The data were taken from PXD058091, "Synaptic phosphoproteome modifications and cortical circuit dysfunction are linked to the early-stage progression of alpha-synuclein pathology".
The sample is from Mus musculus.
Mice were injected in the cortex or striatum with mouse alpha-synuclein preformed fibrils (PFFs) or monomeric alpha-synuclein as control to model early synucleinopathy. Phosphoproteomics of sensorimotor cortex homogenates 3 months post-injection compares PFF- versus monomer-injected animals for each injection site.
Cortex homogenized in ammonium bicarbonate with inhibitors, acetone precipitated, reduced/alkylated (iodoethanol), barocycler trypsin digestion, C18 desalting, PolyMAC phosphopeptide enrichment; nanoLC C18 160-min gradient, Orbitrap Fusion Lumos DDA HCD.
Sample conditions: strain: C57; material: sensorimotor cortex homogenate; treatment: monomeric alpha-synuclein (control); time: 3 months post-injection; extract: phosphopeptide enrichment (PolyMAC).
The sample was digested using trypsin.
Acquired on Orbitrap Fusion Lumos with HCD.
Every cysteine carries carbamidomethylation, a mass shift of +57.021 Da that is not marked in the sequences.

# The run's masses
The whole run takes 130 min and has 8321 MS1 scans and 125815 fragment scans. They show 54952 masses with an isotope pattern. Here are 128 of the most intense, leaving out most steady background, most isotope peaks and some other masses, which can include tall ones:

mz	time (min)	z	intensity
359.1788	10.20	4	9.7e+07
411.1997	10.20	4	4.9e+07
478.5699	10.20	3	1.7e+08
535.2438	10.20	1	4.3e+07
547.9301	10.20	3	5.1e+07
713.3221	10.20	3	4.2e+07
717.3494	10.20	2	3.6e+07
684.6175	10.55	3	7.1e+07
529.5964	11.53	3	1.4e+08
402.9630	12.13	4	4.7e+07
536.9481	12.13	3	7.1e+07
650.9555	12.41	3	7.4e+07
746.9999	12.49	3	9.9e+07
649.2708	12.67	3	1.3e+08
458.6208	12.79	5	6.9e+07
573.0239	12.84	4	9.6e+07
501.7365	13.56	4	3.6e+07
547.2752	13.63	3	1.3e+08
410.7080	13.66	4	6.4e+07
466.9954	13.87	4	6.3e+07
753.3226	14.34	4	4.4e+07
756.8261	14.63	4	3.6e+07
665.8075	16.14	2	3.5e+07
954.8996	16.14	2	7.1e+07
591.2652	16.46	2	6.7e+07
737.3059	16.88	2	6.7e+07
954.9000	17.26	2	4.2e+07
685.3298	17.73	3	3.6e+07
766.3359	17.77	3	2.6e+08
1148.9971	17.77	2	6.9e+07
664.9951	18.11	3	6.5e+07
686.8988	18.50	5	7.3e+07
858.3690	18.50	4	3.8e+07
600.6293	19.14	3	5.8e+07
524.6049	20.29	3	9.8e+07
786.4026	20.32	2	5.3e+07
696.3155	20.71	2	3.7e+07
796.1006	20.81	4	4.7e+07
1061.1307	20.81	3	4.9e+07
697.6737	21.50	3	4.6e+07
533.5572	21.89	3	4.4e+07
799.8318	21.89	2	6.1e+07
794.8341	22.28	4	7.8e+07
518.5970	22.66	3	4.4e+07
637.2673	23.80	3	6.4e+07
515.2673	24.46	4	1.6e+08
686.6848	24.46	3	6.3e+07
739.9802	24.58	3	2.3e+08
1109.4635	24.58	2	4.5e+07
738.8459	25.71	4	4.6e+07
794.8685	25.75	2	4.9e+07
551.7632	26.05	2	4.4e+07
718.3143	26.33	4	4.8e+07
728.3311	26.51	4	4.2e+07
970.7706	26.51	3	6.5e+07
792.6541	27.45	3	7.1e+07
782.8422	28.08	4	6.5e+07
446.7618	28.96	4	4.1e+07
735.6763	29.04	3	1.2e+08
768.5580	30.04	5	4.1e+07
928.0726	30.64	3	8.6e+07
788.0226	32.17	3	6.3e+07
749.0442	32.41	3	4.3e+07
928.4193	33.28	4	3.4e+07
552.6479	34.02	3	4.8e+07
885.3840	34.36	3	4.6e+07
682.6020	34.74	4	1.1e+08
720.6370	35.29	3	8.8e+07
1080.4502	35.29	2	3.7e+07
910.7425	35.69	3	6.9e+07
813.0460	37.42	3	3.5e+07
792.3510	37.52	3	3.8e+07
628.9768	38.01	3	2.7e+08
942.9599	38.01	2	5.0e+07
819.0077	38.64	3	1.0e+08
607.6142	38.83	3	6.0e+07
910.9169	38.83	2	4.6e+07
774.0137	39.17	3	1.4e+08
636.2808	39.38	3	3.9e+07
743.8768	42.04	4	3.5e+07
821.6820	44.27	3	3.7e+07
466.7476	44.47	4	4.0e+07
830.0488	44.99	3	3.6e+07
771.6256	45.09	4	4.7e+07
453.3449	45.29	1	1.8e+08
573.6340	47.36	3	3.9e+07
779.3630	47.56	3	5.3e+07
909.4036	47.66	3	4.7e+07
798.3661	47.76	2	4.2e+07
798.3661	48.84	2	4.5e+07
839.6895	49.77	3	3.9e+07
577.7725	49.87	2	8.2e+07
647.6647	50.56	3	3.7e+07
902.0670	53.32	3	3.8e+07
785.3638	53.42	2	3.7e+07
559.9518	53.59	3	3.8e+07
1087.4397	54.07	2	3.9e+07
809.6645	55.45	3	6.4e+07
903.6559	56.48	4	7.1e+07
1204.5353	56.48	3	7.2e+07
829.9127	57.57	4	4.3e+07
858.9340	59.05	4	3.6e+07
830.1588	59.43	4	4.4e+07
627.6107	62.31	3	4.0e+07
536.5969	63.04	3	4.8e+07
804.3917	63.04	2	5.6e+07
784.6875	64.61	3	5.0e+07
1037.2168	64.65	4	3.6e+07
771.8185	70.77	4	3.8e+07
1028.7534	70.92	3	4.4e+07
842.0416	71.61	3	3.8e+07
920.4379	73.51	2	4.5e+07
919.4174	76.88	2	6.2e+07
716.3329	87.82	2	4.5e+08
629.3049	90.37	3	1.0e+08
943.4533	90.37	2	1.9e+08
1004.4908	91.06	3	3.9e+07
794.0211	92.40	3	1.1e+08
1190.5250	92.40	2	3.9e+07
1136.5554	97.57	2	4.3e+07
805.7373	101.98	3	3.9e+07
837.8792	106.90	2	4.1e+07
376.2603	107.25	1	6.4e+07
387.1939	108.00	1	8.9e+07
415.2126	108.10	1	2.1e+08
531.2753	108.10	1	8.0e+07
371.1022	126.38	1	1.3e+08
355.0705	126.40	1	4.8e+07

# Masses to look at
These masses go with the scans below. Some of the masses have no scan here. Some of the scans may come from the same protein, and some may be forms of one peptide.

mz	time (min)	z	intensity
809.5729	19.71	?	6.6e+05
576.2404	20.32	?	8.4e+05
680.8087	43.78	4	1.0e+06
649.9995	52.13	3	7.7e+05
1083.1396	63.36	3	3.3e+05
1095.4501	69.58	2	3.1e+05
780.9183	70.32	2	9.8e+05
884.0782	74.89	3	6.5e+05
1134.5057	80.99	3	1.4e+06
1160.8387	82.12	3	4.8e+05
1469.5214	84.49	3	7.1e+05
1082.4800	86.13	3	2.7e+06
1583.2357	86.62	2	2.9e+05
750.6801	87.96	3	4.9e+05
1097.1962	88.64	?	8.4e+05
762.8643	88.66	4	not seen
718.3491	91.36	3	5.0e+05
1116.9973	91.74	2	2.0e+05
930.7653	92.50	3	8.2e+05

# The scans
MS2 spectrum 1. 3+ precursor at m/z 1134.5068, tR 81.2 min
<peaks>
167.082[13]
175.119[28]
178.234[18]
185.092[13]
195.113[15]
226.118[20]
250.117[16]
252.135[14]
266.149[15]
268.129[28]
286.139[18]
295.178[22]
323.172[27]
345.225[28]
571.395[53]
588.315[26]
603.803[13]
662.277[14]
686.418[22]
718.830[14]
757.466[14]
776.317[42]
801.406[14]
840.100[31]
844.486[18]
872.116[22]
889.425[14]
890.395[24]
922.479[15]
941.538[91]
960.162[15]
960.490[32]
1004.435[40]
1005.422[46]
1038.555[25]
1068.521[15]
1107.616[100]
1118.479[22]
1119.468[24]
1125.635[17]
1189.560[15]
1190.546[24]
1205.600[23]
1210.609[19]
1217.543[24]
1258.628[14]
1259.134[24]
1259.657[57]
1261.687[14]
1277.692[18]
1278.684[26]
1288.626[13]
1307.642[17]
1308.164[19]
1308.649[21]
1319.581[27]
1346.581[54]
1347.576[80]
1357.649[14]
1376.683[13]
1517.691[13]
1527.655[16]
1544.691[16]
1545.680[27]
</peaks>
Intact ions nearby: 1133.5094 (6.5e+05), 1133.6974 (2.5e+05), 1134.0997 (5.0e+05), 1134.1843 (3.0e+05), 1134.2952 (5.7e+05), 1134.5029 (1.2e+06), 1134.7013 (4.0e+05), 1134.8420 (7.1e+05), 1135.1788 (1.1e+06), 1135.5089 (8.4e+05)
Peak labels:
| m/z | ion |
|---|---|
| 175.119 | y1 +R |
| 345.225 | y3 +GL |
| 571.395 | y5 +LL |
| 686.418 | y6 +D |
| 757.466 | y7 +A |
| 844.486 | y8 +S |
| 941.538 | y9 +P |
| 1205.600 | y11 +PS[Phospho] |
| 889.425 | y17^2 |
| 776.317 | b7 |
| 1004.435 | b9 +IN[Deamidated] |
| 1118.479 | b11 +GG |
| 1217.543 | b12 +V |
| 1346.581 | b13 +E |
| 1107.616 | y11-H3PO4 |
| 1288.626 | y12-H2O |
| 1190.546 | y23-H2O^2 |
| 286.139 | internal IN[Deamidated]G |
| 1347.576 | b13 isotope |
Ranked matches:
- RDTSSNDIN[Deamidated]GGVEPT[Phospho]PSTVSTPS[Phospho]PSADLLGLR 85%
From: AP-2 complex subunit alpha-1 (Ap2a1, P17426)

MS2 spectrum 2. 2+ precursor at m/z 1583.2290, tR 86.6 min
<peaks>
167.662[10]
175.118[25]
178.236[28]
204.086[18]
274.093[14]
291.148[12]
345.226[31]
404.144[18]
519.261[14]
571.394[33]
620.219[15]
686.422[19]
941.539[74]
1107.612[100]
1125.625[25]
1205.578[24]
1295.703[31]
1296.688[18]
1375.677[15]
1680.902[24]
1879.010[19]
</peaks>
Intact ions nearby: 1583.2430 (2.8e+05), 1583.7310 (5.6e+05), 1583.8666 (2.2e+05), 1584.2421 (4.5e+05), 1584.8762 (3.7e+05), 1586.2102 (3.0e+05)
Peak labels:
| m/z | ion |
|---|---|
| 175.118 | y1 +R |
| 345.226 | y3 +GL |
| 571.394 | y5 +LL |
| 686.422 | y6 +D |
| 941.539 | y9 +PSA |
| 620.219 | b6 |
| 1107.612 | y11-H3PO4 |
| 1295.703 | y13-H3PO4 |
| 1375.677 | y13-H2O |
| 404.144 | internal SSND |
Ranked matches:
- DTSSNDINGGVEPTPSTVSTPS[Phospho]PSADLLGLR at M+1 70%
- DTSSNDIN[Deamidated]GGVEPT[Phospho]PSTVSTPSPSADLLGLR 10%
- DTSSNDINGGVEPTPSTVST[Phospho]PSPSADLLGLR at M+1 5%
From: AP-2 complex subunit alpha-1 (Ap2a1, P17426)

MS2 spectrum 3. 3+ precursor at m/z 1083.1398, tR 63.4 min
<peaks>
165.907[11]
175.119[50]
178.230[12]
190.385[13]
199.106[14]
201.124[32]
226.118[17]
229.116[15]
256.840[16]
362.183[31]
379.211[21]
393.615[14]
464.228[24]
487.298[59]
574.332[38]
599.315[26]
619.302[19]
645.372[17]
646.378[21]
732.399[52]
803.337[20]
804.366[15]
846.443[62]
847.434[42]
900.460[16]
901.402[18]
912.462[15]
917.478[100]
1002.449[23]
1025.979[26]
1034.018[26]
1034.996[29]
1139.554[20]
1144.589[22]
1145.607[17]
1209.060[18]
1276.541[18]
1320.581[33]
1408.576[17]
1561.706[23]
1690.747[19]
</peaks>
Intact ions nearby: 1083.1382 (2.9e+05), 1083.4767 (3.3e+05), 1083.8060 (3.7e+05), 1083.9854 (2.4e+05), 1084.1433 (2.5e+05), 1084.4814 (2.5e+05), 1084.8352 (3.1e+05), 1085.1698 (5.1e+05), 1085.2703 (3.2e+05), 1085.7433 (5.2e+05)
Peak labels:
| m/z | ion |
|---|---|
| 175.119 | y1 +R |
| 487.298 | y4 +PSK |
| 574.332 | y5 +S |
| 645.372 | y6 +A |
| 732.399 | y7 +S |
| 846.443 | y8 +N |
| 917.478 | y9 +A |
| 1144.589 | y11 +NL |
| 229.116 | b2 +DI |
| 619.302 | b5 +KFD |
| 900.460 | y9-NH3 |
| 1276.541 | b11-H3PO4 |
| 201.124 | a2 |
Ranked matches:
- DIKFDDS[Phospho]DTEQIAEEGDDNLANSASPSKR 60%
- DIKFDDSDT[Phospho]EQIAEEGDDNLANSASPSKR 30%
These differ only in where the modification sits.
From: 1-phosphatidylinositol 3-phosphate 5-kinase (Pikfyve, Q9Z1T6)

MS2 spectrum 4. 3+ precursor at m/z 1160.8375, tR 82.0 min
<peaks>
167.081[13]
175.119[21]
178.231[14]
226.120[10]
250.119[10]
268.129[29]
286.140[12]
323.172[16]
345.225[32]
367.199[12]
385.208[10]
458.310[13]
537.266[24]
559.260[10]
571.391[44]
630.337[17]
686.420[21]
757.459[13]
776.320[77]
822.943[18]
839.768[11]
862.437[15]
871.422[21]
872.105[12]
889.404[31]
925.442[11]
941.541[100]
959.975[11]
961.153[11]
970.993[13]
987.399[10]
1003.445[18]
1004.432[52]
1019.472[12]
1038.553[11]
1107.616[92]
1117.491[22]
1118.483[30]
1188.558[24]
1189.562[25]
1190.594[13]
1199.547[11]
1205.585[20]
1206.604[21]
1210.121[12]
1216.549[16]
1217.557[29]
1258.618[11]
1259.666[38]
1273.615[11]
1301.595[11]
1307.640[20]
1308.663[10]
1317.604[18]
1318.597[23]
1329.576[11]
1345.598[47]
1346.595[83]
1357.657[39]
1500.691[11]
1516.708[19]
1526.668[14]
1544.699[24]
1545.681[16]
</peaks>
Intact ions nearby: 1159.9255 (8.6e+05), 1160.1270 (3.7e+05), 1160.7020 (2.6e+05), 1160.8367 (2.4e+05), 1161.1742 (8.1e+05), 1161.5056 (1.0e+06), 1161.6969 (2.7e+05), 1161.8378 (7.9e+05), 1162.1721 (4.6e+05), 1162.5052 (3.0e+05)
Peak labels:
| m/z | ion |
|---|---|
| 175.119 | y1 +R |
| 345.225 | y3 +GL |
| 458.310 | y4 +L |
| 571.391 | y5 +L |
| 686.420 | y6 +D |
| 757.459 | y7 +A |
| 941.541 | y9 +PS |
| 1205.585 | y11 +PS[Phospho] |
| 776.320 | b7 |
| 889.404 | b8 +I |
| 1003.445 | b9 +N |
| 1117.491 | b11 +GG |
| 1216.549 | b12 +V |
| 1345.598 | b13 +E |
| 1004.432 | b19^2 |
| 1107.616 | y11-H3PO4 |
| 1188.558 | y11-NH3 |
| 1019.472 | y19-H3PO4^2 |
| 1545.681 | y29-H2O^2 |
| 1199.547 | b12-NH3 |
| 1317.604 | a13 |
| 268.129 | internal GVE-H2O |
| 286.140 | internal GVE |
| 385.208 | internal PSTV |
| 1189.562 | y11-NH3 isotope |
| 1318.597 | a13 isotope |
Ranked matches:
- RDTSSNDINGGVEPT[Phospho]PSTVST[Phospho]PS[Phospho]PSADLLGLR 20%
- RDTSSNDINGGVEPTPSTVS[Phospho]T[Phospho]PS[Phospho]PSADLLGLR 20%
- RDTSSNDINGGVEPTPS[Phospho]TVST[Phospho]PS[Phospho]PSADLLGLR 10%
- RDTSSNDINGGVEPTPST[Phospho]VST[Phospho]PS[Phospho]PSADLLGLR 10%
These differ only in where the modification sits.
From: AP-2 complex subunit alpha-1 (Ap2a1, P17426), if the peptide is right

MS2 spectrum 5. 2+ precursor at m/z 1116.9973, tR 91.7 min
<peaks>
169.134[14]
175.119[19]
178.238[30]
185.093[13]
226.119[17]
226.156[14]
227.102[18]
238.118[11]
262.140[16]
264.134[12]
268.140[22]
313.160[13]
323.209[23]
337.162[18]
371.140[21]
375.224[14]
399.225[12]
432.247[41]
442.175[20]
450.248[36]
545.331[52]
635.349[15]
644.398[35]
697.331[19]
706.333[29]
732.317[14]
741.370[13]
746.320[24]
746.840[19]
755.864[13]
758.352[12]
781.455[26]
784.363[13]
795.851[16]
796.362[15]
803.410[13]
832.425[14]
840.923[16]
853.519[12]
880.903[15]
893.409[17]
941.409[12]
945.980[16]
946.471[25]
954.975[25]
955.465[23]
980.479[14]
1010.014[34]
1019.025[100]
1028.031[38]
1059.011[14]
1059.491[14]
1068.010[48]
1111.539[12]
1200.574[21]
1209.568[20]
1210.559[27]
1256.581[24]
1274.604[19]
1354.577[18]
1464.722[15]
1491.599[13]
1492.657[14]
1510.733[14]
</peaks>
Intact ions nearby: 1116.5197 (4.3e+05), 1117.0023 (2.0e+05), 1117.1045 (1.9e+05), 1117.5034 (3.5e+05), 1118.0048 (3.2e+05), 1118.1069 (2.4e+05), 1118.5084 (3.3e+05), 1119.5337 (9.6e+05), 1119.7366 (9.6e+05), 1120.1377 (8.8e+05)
Peak labels:
| m/z | ion |
|---|---|
| 262.140 | y2 +DK |
| 375.224 | y3 +L |
| 432.247 | y4 +G |
| 545.331 | y5 +L |
| 644.398 | y6 +V |
| 781.455 | y7 +H |
| 268.140 | b2 +[Gln->pyro-Glu]-QR |
| 337.162 | b3-H3PO4 |
| 450.248 | b4-H3PO4 |
| 1111.539 | b11-H3PO4 |
| 1354.577 | b12-H3PO4 |
| 746.320 | b13-H3PO4^2 |
| 795.851 | b14-H3PO4^2 |
| 880.903 | b16-H3PO4^2 |
| 1068.010 | precursor-H3PO4^2 |
| 399.225 | internal LGLD |
Ranked matches:
- [Gln->pyro-Glu]-QRS[Phospho]LSTSGESLY[Phospho]HVLGLDK 45%
- [Gln->pyro-Glu]-QRS[Phospho]LS[Phospho]TSGESLYHVLGLDK 10%
- [Gln->pyro-Glu]-QRS[Phospho]LSTSGES[Phospho]LYHVLGLDK 10%
- [Gln->pyro-Glu]-QRS[Phospho]LSTS[Phospho]GESLYHVLGLDK 5%
These differ only in where the modification sits.
From: DnaJ homolog subfamily C member 5 (Dnajc5, P60904), if the peptide is right

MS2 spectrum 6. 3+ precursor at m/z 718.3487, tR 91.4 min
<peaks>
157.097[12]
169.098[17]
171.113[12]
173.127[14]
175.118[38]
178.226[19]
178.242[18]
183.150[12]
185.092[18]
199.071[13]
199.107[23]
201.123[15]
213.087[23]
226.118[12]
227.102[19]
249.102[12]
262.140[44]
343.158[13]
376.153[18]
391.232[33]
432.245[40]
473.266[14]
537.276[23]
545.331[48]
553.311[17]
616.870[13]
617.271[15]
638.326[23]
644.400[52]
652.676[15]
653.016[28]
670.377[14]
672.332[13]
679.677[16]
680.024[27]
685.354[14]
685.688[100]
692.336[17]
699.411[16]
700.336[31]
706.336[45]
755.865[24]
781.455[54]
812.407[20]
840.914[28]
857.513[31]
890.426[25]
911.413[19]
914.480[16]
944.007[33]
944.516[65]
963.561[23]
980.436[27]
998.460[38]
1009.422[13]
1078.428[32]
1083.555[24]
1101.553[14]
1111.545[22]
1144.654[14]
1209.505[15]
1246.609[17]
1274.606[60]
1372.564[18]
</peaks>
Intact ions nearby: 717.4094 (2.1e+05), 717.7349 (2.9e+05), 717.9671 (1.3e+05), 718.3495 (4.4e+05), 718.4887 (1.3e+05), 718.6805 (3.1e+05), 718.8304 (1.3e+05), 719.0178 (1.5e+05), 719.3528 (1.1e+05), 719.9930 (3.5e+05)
Peak labels:
| m/z | ion |
|---|---|
| 262.140 | y2 +DK |
| 432.245 | y4 +GL |
| 545.331 | y5 +L |
| 644.400 | y6 +V |
| 781.455 | y7 +H |
| 391.232 | y7^2 |
| 944.516 | y8 +Y |
| 1144.654 | y10 +SL |
| 1209.505 | b11 |
| 1372.564 | b12 +Y |
| 226.118 | b4-NH3^2 |
| 537.276 | b5-H3PO4 |
| 638.326 | b6-H3PO4 |
| 911.413 | b9-H3PO4 |
| 998.460 | b10-H3PO4 |
| 1078.428 | b10-H2O |
| 1111.545 | b11-H3PO4 |
| 1274.606 | b12-H3PO4 |
| 706.336 | b13-H3PO4^2 |
| 755.865 | b14-H3PO4^2 |
| 812.407 | b15-H3PO4^2 |
| 840.914 | b16-H3PO4^2 |
| 685.688 | precursor-H3PO4^3 |
| 171.113 | internal LG |
| 173.127 | internal SL-CO |
| 201.123 | internal SL |
Ranked matches:
- [Gln->pyro-Glu]-QRSLS[Phospho]TSGESLYHVLGLDK 55%
- [Gln->pyro-Glu]-QRS[Phospho]LSTSGESLYHVLGLDK 25%
- [Gln->pyro-Glu]-QRSLST[Phospho]SGESLYHVLGLDK 10%
- [Gln->pyro-Glu]-QRSLSTS[Phospho]GESLYHVLGLDK 5%
These differ only in where the modification sits.
From: DnaJ homolog subfamily C member 5 (Dnajc5, P60904)

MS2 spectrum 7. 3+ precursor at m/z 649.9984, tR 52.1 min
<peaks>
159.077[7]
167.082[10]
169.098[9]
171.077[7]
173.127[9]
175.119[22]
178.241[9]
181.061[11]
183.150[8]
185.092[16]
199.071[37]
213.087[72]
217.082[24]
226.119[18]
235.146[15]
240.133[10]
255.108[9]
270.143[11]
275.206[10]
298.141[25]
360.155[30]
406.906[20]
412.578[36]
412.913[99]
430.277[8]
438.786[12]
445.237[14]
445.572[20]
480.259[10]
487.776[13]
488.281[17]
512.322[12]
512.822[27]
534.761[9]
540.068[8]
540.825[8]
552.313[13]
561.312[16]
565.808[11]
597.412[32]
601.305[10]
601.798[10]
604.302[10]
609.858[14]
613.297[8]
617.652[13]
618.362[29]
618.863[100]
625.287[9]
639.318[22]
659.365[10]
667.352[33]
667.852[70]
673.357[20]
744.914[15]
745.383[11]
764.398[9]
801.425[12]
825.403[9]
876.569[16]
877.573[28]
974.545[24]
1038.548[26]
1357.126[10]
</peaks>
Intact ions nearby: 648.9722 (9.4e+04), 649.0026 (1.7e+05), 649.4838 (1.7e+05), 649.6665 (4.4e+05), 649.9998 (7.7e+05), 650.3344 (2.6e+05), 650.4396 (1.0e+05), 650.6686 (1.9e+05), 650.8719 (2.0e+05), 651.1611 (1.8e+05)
Peak labels: no assignments
Ranked matches: no reliable match

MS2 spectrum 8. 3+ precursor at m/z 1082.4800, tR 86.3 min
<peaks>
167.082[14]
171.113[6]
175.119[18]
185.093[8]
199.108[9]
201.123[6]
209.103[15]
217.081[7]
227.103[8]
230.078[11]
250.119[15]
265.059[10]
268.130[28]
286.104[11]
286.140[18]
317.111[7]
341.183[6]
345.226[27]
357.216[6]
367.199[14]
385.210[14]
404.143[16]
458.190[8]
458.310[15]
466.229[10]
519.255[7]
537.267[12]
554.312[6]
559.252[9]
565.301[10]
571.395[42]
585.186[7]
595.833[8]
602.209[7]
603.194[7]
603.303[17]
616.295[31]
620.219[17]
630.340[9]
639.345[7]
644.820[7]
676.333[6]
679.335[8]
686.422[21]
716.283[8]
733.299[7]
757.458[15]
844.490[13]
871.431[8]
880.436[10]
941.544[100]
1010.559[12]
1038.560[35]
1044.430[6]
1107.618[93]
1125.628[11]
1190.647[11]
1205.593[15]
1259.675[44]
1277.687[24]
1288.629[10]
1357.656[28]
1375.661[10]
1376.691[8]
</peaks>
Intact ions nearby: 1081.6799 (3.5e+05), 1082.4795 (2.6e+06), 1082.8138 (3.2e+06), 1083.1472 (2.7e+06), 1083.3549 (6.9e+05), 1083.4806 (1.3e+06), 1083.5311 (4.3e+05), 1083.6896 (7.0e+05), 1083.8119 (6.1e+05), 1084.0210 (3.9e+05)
Peak labels:
| m/z | ion |
|---|---|
| 175.119 | y1 +R |
| 345.226 | y3 +GL |
| 458.310 | y4 +L |
| 571.395 | y5 +L |
| 686.422 | y6 +D |
| 757.458 | y7 +A |
| 844.490 | y8 +S |
| 941.544 | y9 +P |
| 1205.593 | y11 +PS[Phospho] |
| 603.303 | y11^2 |
| 217.081 | b2 +DT |
| 620.219 | b6 |
| 733.299 | b7 +I |
| 1010.559 | y10-H3PO4 |
| 1107.618 | y11-H3PO4 |
| 554.312 | y11-H3PO4^2 |
| 1288.629 | y12-H3PO4 |
| 644.820 | y12-H3PO4^2 |
| 1375.661 | y13-H3PO4 |
| 880.436 | y17-H3PO4^2 |
| 286.104 | b3-H2O |
| 602.209 | b6-H2O |
| 603.194 | b6-NH3 |
| 716.283 | b7-NH3 |
| 167.082 | internal PS-H2O |
| 171.113 | internal LG |
| 185.093 | internal PS |
| 199.108 | internal PT |
| 201.123 | internal TV |
| 227.103 | internal EP |
| 230.078 | internal ND |
| 265.059 | internal PS[Phospho] |
| 268.130 | internal GVE-H2O |
| 286.140 | internal GVE |
| 317.111 | internal SND |
| 385.210 | internal PSTV |
| 404.143 | internal SSND |
Ranked matches:
- DTSSNDINGGVEPTPSTVST[Phospho]PS[Phospho]PSADLLGLR at M+1 80%
- DTSSNDIN[Deamidated]GGVEPTPS[Phospho]TVSTPS[Phospho]PSADLLGLR 10%
From: AP-2 complex subunit alpha-1 (Ap2a1, P17426)

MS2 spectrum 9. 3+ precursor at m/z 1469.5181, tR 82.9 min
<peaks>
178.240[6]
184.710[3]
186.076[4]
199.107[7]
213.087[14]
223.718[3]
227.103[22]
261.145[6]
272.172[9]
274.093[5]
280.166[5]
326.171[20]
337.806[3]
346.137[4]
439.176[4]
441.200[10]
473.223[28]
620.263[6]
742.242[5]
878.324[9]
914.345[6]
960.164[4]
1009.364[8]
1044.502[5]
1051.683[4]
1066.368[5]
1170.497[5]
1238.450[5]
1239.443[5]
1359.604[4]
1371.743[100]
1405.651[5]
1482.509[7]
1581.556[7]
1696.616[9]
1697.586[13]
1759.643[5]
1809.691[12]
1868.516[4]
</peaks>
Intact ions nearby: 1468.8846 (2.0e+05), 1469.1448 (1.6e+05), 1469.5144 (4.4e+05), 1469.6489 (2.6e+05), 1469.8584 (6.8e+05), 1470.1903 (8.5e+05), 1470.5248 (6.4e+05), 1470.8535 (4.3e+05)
Peak labels:
| m/z | ion |
|---|---|
| 261.145 | y2 +LE |
| 473.223 | y4 +PD |
| 620.263 | y5 +M[Oxidation] |
| 878.324 | b7 |
| 1009.364 | b8 +M |
| 1066.368 | b9 +G |
| 1238.450 | b11 +GD |
| 1482.509 | b13 +ED |
| 1581.556 | b14 +V |
| 1696.616 | b15 +D |
| 1809.691 | b16 +L |
| 346.137 | b3-H2O |
| 326.171 | internal DLP |
| 441.200 | internal PEVD |
| 1239.443 | b11 isotope |
Ranked matches:
- FSEMMDHMGGDEDVDLPEVDGADDDS[Phospho]QDS[Phospho]DDEKM[Oxidation]PDLE 90%
From: Prostaglandin E synthase 3 (Ptges3, Q9R0Q7)

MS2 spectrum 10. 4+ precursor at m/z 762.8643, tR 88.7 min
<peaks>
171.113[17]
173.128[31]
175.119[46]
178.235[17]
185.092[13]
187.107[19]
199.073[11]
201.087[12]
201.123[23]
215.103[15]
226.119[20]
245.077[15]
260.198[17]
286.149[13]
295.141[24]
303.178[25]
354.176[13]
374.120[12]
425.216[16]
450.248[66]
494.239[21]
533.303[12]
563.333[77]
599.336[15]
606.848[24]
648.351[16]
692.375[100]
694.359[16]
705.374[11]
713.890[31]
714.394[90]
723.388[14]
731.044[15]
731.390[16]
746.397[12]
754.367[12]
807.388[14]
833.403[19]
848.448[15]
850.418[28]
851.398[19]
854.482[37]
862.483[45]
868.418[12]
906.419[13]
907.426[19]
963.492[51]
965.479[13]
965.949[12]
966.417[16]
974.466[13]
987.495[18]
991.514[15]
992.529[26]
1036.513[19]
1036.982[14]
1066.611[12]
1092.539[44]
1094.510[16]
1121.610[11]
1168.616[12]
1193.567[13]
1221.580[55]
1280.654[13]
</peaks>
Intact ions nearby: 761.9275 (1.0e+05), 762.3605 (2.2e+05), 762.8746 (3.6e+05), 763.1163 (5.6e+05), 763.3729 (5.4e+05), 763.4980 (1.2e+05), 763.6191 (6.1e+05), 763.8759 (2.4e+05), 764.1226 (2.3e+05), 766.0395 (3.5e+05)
Peak labels:
| m/z | ion |
|---|---|
| 175.119 | y1 +R |
| 303.178 | y2 +Q |
| 450.248 | y3 +F |
| 563.333 | y4 +L |
| 692.375 | y5 +E |
| 862.483 | y7 +VA |
| 991.514 | y8 +E |
| 201.123 | b2 +SL |
| 907.426 | b17^2 |
| 286.149 | y2-NH3 |
| 746.397 | y6-NH3 |
| 868.418 | b9-H3PO4 |
| 965.479 | b10-H3PO4 |
| 1094.510 | b21-H3PO4^2 |
| 173.128 | a2 |
| 374.120 | internal DEE |
| 425.216 | internal PQAQ |
| 648.351 | internal PPRPAE |
Ranked matches:
- SLSSS[Phospho]PQAQPPRPAELSDEEVAELFQR 50%
- SLS[Phospho]SSPQAQPPRPAELSDEEVAELFQR 20%
- SLSS[Phospho]SPQAQPPRPAELSDEEVAELFQR 15%
These differ only in where the modification sits.
From: GRIP1-associated protein 1 (Gripap1, Q8VD04)

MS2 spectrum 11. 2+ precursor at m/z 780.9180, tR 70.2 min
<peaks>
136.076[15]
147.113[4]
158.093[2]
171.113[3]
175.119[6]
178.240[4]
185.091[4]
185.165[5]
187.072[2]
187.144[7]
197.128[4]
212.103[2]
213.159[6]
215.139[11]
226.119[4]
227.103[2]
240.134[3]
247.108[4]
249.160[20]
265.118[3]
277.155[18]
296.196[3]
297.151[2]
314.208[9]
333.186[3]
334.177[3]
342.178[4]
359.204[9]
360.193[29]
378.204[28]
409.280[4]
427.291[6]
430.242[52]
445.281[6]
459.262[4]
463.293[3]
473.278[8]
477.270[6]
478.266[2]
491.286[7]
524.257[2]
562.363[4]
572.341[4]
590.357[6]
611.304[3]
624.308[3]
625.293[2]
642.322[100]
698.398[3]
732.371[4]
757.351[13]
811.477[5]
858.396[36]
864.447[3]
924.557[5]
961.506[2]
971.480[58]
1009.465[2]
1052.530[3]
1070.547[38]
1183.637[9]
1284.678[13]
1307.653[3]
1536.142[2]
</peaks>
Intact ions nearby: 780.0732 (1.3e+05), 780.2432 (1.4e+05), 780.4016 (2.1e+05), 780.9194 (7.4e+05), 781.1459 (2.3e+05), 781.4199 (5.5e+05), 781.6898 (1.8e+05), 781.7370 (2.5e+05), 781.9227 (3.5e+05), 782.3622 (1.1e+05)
Peak labels:
| m/z | ion |
|---|---|
| 175.119 | y1 +R |
| 359.204 | y3 +PS |
| 430.242 | y4 +A |
| 642.322 | y6 +PD |
| 757.351 | y7 +D |
| 858.396 | y8 +T |
| 971.480 | y9 +L |
| 1070.547 | y10 +V |
| 1183.637 | y11 +L |
| 1284.678 | y12 +T |
| 277.155 | b2 +LY |
| 378.204 | b3 +T |
| 491.286 | b4 +L |
| 590.357 | b5 +V |
| 158.093 | y1-NH3 |
| 342.178 | y3-NH3 |
| 624.308 | y6-H2O |
| 625.293 | y6-NH3 |
| 1052.530 | y10-H2O |
| 360.193 | b3-H2O |
| 473.278 | b4-H2O |
| 572.341 | b5-H2O |
| 249.160 | a2 |
| 463.293 | a4 |
| 562.363 | a5 |
| 185.091 | internal PS |
| 185.165 | internal LV-CO |
| 187.072 | internal DA |
| 187.144 | internal TL-CO |
| 197.128 | internal TL-H2O |
| 213.159 | internal LV |
| 215.139 | internal TL |
| 247.108 | internal YT-H2O |
| 265.118 | internal YT |
| 296.196 | internal TLV-H2O |
| 314.208 | internal TLV |
| 427.291 | internal TLVL |
| 477.270 | internal YTLV |
| 136.076 | Y immonium |
Ranked matches:
- LYTLVLTDPDAPSR 99%
From: Phosphatidylethanolamine-binding protein 1 (Pebp1, P70296)

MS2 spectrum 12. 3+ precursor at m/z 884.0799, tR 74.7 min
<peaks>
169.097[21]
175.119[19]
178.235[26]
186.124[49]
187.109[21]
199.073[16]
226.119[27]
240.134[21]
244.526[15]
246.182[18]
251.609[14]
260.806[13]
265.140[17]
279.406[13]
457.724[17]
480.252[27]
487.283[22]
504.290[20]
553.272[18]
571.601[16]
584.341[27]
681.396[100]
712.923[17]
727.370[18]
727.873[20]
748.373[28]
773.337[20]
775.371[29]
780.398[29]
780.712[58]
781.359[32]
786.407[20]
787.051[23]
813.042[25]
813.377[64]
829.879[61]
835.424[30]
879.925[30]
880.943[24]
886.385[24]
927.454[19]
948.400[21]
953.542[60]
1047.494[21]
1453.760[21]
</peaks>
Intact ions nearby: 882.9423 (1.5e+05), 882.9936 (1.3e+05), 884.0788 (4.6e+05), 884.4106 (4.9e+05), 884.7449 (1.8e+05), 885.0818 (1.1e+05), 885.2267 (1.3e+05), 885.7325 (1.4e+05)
Peak labels:
| m/z | ion |
|---|---|
| 246.182 | y2 +VK |
| 487.283 | y5 +PGS |
| 584.341 | y6 +P |
| 681.396 | y7 +P |
| 553.272 | y10^2 +S[Phospho]RT |
| 813.042 | y22^3 |
| 187.109 | y4-NH3^2 |
| 504.290 | y10-H3PO4^2 |
| 1453.760 | y14-H3PO4 |
| 727.370 | y14-H3PO4^2 |
| 186.124 | a2 |
| 727.873 | y14-H3PO4^2 isotope |
| 813.377 | y22^3 isotope |
Ranked matches:
- NVPPGLDEYNPFSDS[Phospho]RTPPPGSVK 55%
- NVPPGLDEYNPFSDSRT[Phospho]PPPGSVK 30%
These differ only in where the modification sits.
From: Secretory carrier-associated membrane protein 1 (Scamp1, Q8K021)

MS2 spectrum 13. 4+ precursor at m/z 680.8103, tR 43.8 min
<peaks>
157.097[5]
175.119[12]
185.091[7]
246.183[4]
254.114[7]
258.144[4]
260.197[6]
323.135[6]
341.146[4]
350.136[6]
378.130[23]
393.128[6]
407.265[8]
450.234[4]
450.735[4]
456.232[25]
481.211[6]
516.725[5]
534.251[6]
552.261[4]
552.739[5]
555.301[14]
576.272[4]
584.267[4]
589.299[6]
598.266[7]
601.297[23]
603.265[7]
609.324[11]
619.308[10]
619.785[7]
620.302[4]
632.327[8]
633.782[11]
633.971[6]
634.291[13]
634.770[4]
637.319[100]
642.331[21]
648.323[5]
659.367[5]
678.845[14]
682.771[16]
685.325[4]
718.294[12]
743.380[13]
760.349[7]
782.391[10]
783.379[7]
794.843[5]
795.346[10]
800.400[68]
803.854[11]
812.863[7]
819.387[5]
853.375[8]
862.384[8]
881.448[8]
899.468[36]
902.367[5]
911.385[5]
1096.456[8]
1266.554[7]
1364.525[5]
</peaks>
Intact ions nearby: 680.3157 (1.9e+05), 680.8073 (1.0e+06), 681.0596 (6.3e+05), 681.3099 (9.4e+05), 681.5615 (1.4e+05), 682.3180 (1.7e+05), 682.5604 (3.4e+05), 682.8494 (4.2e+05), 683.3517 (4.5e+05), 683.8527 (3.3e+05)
Peak labels:
| m/z | ion |
|---|---|
| 175.119 | y1 +R |
| 456.232 | y4 +GSH |
| 555.301 | y5 +V |
| 642.331 | y6 +S |
| 743.380 | y7 +T |
| 800.400 | y8 +G |
| 899.468 | y9 +V |
| 450.234 | y9^2 |
| 678.845 | y14^2 |
| 1364.525 | b11 |
| 682.771 | b11^2 |
| 911.385 | b16^2 |
| 782.391 | y8-H2O |
| 783.379 | y8-NH3 |
| 881.448 | y9-H2O |
| 393.128 | b3-H3PO4 |
| 603.265 | b5-H3PO4 |
| 718.294 | b6-H3PO4 |
| 481.211 | b8-H3PO4^2 |
| 516.725 | b9-H3PO4^2 |
| 598.266 | b10-H3PO4^2 |
| 1266.554 | b11-H3PO4 |
| 633.782 | b11-H3PO4^2 |
| 812.863 | b15-H3PO4^2 |
| 862.384 | b16-H3PO4^2 |
| 902.367 | b16-H2O^2 |
| 157.097 | internal VG |
| 185.091 | internal PS |
| 258.144 | internal VGT |
| 350.136 | internal DAY |
| 450.735 | y9^2 isotope |
Ranked matches:
- S[Phospho]RS[Phospho]PLDKDAYAPSSSVVGTSVGSHR 99%
From: RNA-binding protein 15 (Rbm15, Q0VBL3)

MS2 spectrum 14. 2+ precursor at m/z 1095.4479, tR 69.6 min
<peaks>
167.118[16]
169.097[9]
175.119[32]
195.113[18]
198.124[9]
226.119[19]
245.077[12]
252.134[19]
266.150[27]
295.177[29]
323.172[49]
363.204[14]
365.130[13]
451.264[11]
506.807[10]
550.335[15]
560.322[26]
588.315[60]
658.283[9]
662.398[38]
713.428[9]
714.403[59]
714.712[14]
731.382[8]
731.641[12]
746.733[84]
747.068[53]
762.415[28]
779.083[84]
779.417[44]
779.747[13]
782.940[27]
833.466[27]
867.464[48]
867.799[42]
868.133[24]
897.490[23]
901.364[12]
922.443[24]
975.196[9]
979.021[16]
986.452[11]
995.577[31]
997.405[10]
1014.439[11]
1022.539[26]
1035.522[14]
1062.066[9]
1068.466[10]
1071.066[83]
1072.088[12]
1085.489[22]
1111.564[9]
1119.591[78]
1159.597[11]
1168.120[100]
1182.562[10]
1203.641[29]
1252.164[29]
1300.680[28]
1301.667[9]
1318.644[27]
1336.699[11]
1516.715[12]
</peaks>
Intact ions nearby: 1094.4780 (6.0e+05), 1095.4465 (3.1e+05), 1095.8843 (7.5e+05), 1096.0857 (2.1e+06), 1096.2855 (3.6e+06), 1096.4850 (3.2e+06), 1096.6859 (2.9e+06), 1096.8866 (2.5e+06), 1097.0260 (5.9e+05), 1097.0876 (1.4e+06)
Peak labels:
| m/z | ion |
|---|---|
| 175.119 | y1 +R |
| 451.264 | y3 +LY |
| 550.335 | y4 +V |
| 762.415 | y6 +PD |
| 922.443 | y7 +C |
| 1035.522 | y8 +L |
| 1318.644 | y11 +PGE |
| 1516.715 | y13-H3PO4 |
Ranked matches:
- MAEDEES[Phospho]PGELCPDVLYR 90%
From: Protein misato homolog 1 (Msto1, Q2YDW2)

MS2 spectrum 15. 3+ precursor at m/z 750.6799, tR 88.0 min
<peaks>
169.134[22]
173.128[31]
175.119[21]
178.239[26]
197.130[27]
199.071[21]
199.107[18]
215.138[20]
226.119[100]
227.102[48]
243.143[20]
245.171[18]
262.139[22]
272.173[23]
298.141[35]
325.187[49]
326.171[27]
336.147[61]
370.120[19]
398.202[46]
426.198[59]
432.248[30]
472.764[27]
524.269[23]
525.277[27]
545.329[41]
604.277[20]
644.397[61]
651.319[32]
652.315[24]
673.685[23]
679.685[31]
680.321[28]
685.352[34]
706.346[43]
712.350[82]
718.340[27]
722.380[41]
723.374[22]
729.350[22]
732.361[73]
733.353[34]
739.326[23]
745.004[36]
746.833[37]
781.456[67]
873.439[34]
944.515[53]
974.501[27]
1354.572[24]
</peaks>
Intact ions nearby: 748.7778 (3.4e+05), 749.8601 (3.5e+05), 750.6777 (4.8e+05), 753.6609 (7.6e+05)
Peak labels:
| m/z | ion |
|---|---|
| 262.139 | y2 +DK |
| 432.248 | y4 +GL |
| 545.329 | y5 +L |
| 644.397 | y6 +V |
| 781.456 | y7 +H |
| 944.515 | y8 +Y |
| 472.764 | y8^2 |
| 243.143 | b4^2 |
| 745.004 | precursor-NH3^3 |
Ranked matches:
- QRSLS[Phospho]TSGES[Phospho]LYHVLGLDK 15%
- QRSLS[Phospho]TS[Phospho]GESLYHVLGLDK 10%
- QRSLSTS[Phospho]GES[Phospho]LYHVLGLDK 10%
- QRS[Phospho]LS[Phospho]TSGESLYHVLGLDK 10%
These differ only in where the modification sits.
From: DnaJ homolog subfamily C member 5 (Dnajc5, P60904), if the peptide is right

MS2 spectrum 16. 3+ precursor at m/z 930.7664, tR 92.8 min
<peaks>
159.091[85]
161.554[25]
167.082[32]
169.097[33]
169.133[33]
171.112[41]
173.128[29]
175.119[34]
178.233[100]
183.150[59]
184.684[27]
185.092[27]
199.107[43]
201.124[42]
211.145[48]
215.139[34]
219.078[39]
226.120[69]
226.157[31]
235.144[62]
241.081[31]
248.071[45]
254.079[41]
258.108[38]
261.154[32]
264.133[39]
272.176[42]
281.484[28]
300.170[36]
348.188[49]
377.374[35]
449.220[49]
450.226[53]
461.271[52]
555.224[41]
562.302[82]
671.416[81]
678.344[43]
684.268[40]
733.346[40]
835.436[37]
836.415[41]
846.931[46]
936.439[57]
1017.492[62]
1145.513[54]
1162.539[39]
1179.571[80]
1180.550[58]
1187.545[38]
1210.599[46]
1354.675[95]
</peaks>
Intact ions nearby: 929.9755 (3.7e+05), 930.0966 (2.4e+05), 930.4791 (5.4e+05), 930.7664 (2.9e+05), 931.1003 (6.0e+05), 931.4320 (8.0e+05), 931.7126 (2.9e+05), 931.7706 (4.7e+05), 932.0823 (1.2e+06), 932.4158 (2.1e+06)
Peak labels:
| m/z | ion |
|---|---|
| 261.154 | y2 +NK |
| 348.188 | y3 +S |
| 461.271 | y4 +L |
| 671.416 | y6 +PI |
| 1162.539 | y10 |
| 449.220 | b3 +YVW |
| 562.302 | b4 +L |
| 1145.513 | y10-NH3 |
| 1354.675 | y12-H2O |
| 235.144 | a2 |
| 159.091 | W immonium |
Ranked matches:
- YVWLVY[Phospho]EQEQPLSCDEPILSNK 55%
- YVWLVYEQEQPLS[Phospho]CDEPILSNK 35%
These differ only in where the modification sits.
From: Phosphatidylethanolamine-binding protein 1 (Pebp1, P70296)

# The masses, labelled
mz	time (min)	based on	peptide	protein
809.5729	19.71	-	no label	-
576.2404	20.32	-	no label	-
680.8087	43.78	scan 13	S[Phospho]RS[Phospho]PLDKDAYAPSSSVVGTSVGSHR	Rbm15
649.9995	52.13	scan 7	no label	-
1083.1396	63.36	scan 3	DIKFDDS[Phospho]DTEQIAEEGDDNLANSASPSKR (site uncertain)	Pikfyve
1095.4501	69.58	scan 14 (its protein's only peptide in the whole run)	MAEDEES[Phospho]PGELCPDVLYR	Msto1 (rests on one peptide)
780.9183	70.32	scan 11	LYTLVLTDPDAPSR	Pebp1
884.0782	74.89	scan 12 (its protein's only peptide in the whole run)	NVPPGLDEYNPFSDS[Phospho]RTPPPGSVK (site uncertain)	Scamp1 (rests on one peptide)
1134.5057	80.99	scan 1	RDTSSNDIN[Deamidated]GGVEPT[Phospho]PSTVSTPS[Phospho]PSADLLGLR	Ap2a1
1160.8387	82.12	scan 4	RDTSSNDINGGVEPT[Phospho]PSTVST[Phospho]PS[Phospho]PSADLLGLR (only a guess)	Ap2a1, if the peptide is right
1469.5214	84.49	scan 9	FSEMMDHMGGDEDVDLPEVDGADDDS[Phospho]QDS[Phospho]DDEKM[Oxidation]PDLE	Ptges3
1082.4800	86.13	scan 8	DTSSNDINGGVEPTPSTVST[Phospho]PS[Phospho]PSADLLGLR at M+1 (modification uncertain)	Ap2a1
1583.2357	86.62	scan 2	DTSSNDINGGVEPTPSTVSTPS[Phospho]PSADLLGLR at M+1 (modification uncertain)	Ap2a1
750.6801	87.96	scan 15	QRSLS[Phospho]TSGES[Phospho]LYHVLGLDK (only a guess)	Dnajc5, if the peptide is right
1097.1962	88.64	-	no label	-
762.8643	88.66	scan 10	SLSSS[Phospho]PQAQPPRPAELSDEEVAELFQR (site uncertain)	Gripap1
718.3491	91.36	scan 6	[Gln->pyro-Glu]-QRSLS[Phospho]TSGESLYHVLGLDK (site uncertain)	Dnajc5
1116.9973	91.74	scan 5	[Gln->pyro-Glu]-QRS[Phospho]LSTSGESLY[Phospho]HVLGLDK (only a guess)	Dnajc5, if the peptide is right
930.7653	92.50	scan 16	YVWLVY[Phospho]EQEQPLSCDEPILSNK (site uncertain)	Pebp1

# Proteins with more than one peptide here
- Scans 1, 2 and 8: 2 peptides of AP-2 complex subunit alpha-1 (Ap2a1, P17426). These scans cover residues 633-664 of its 977 residues. Scan 4 may belong here too.
- Scans 11 and 16: 2 peptides of Phosphatidylethanolamine-binding protein 1 (Pebp1, P70296). These scans cover residues 63-76 and 120-141 of its 187 residues.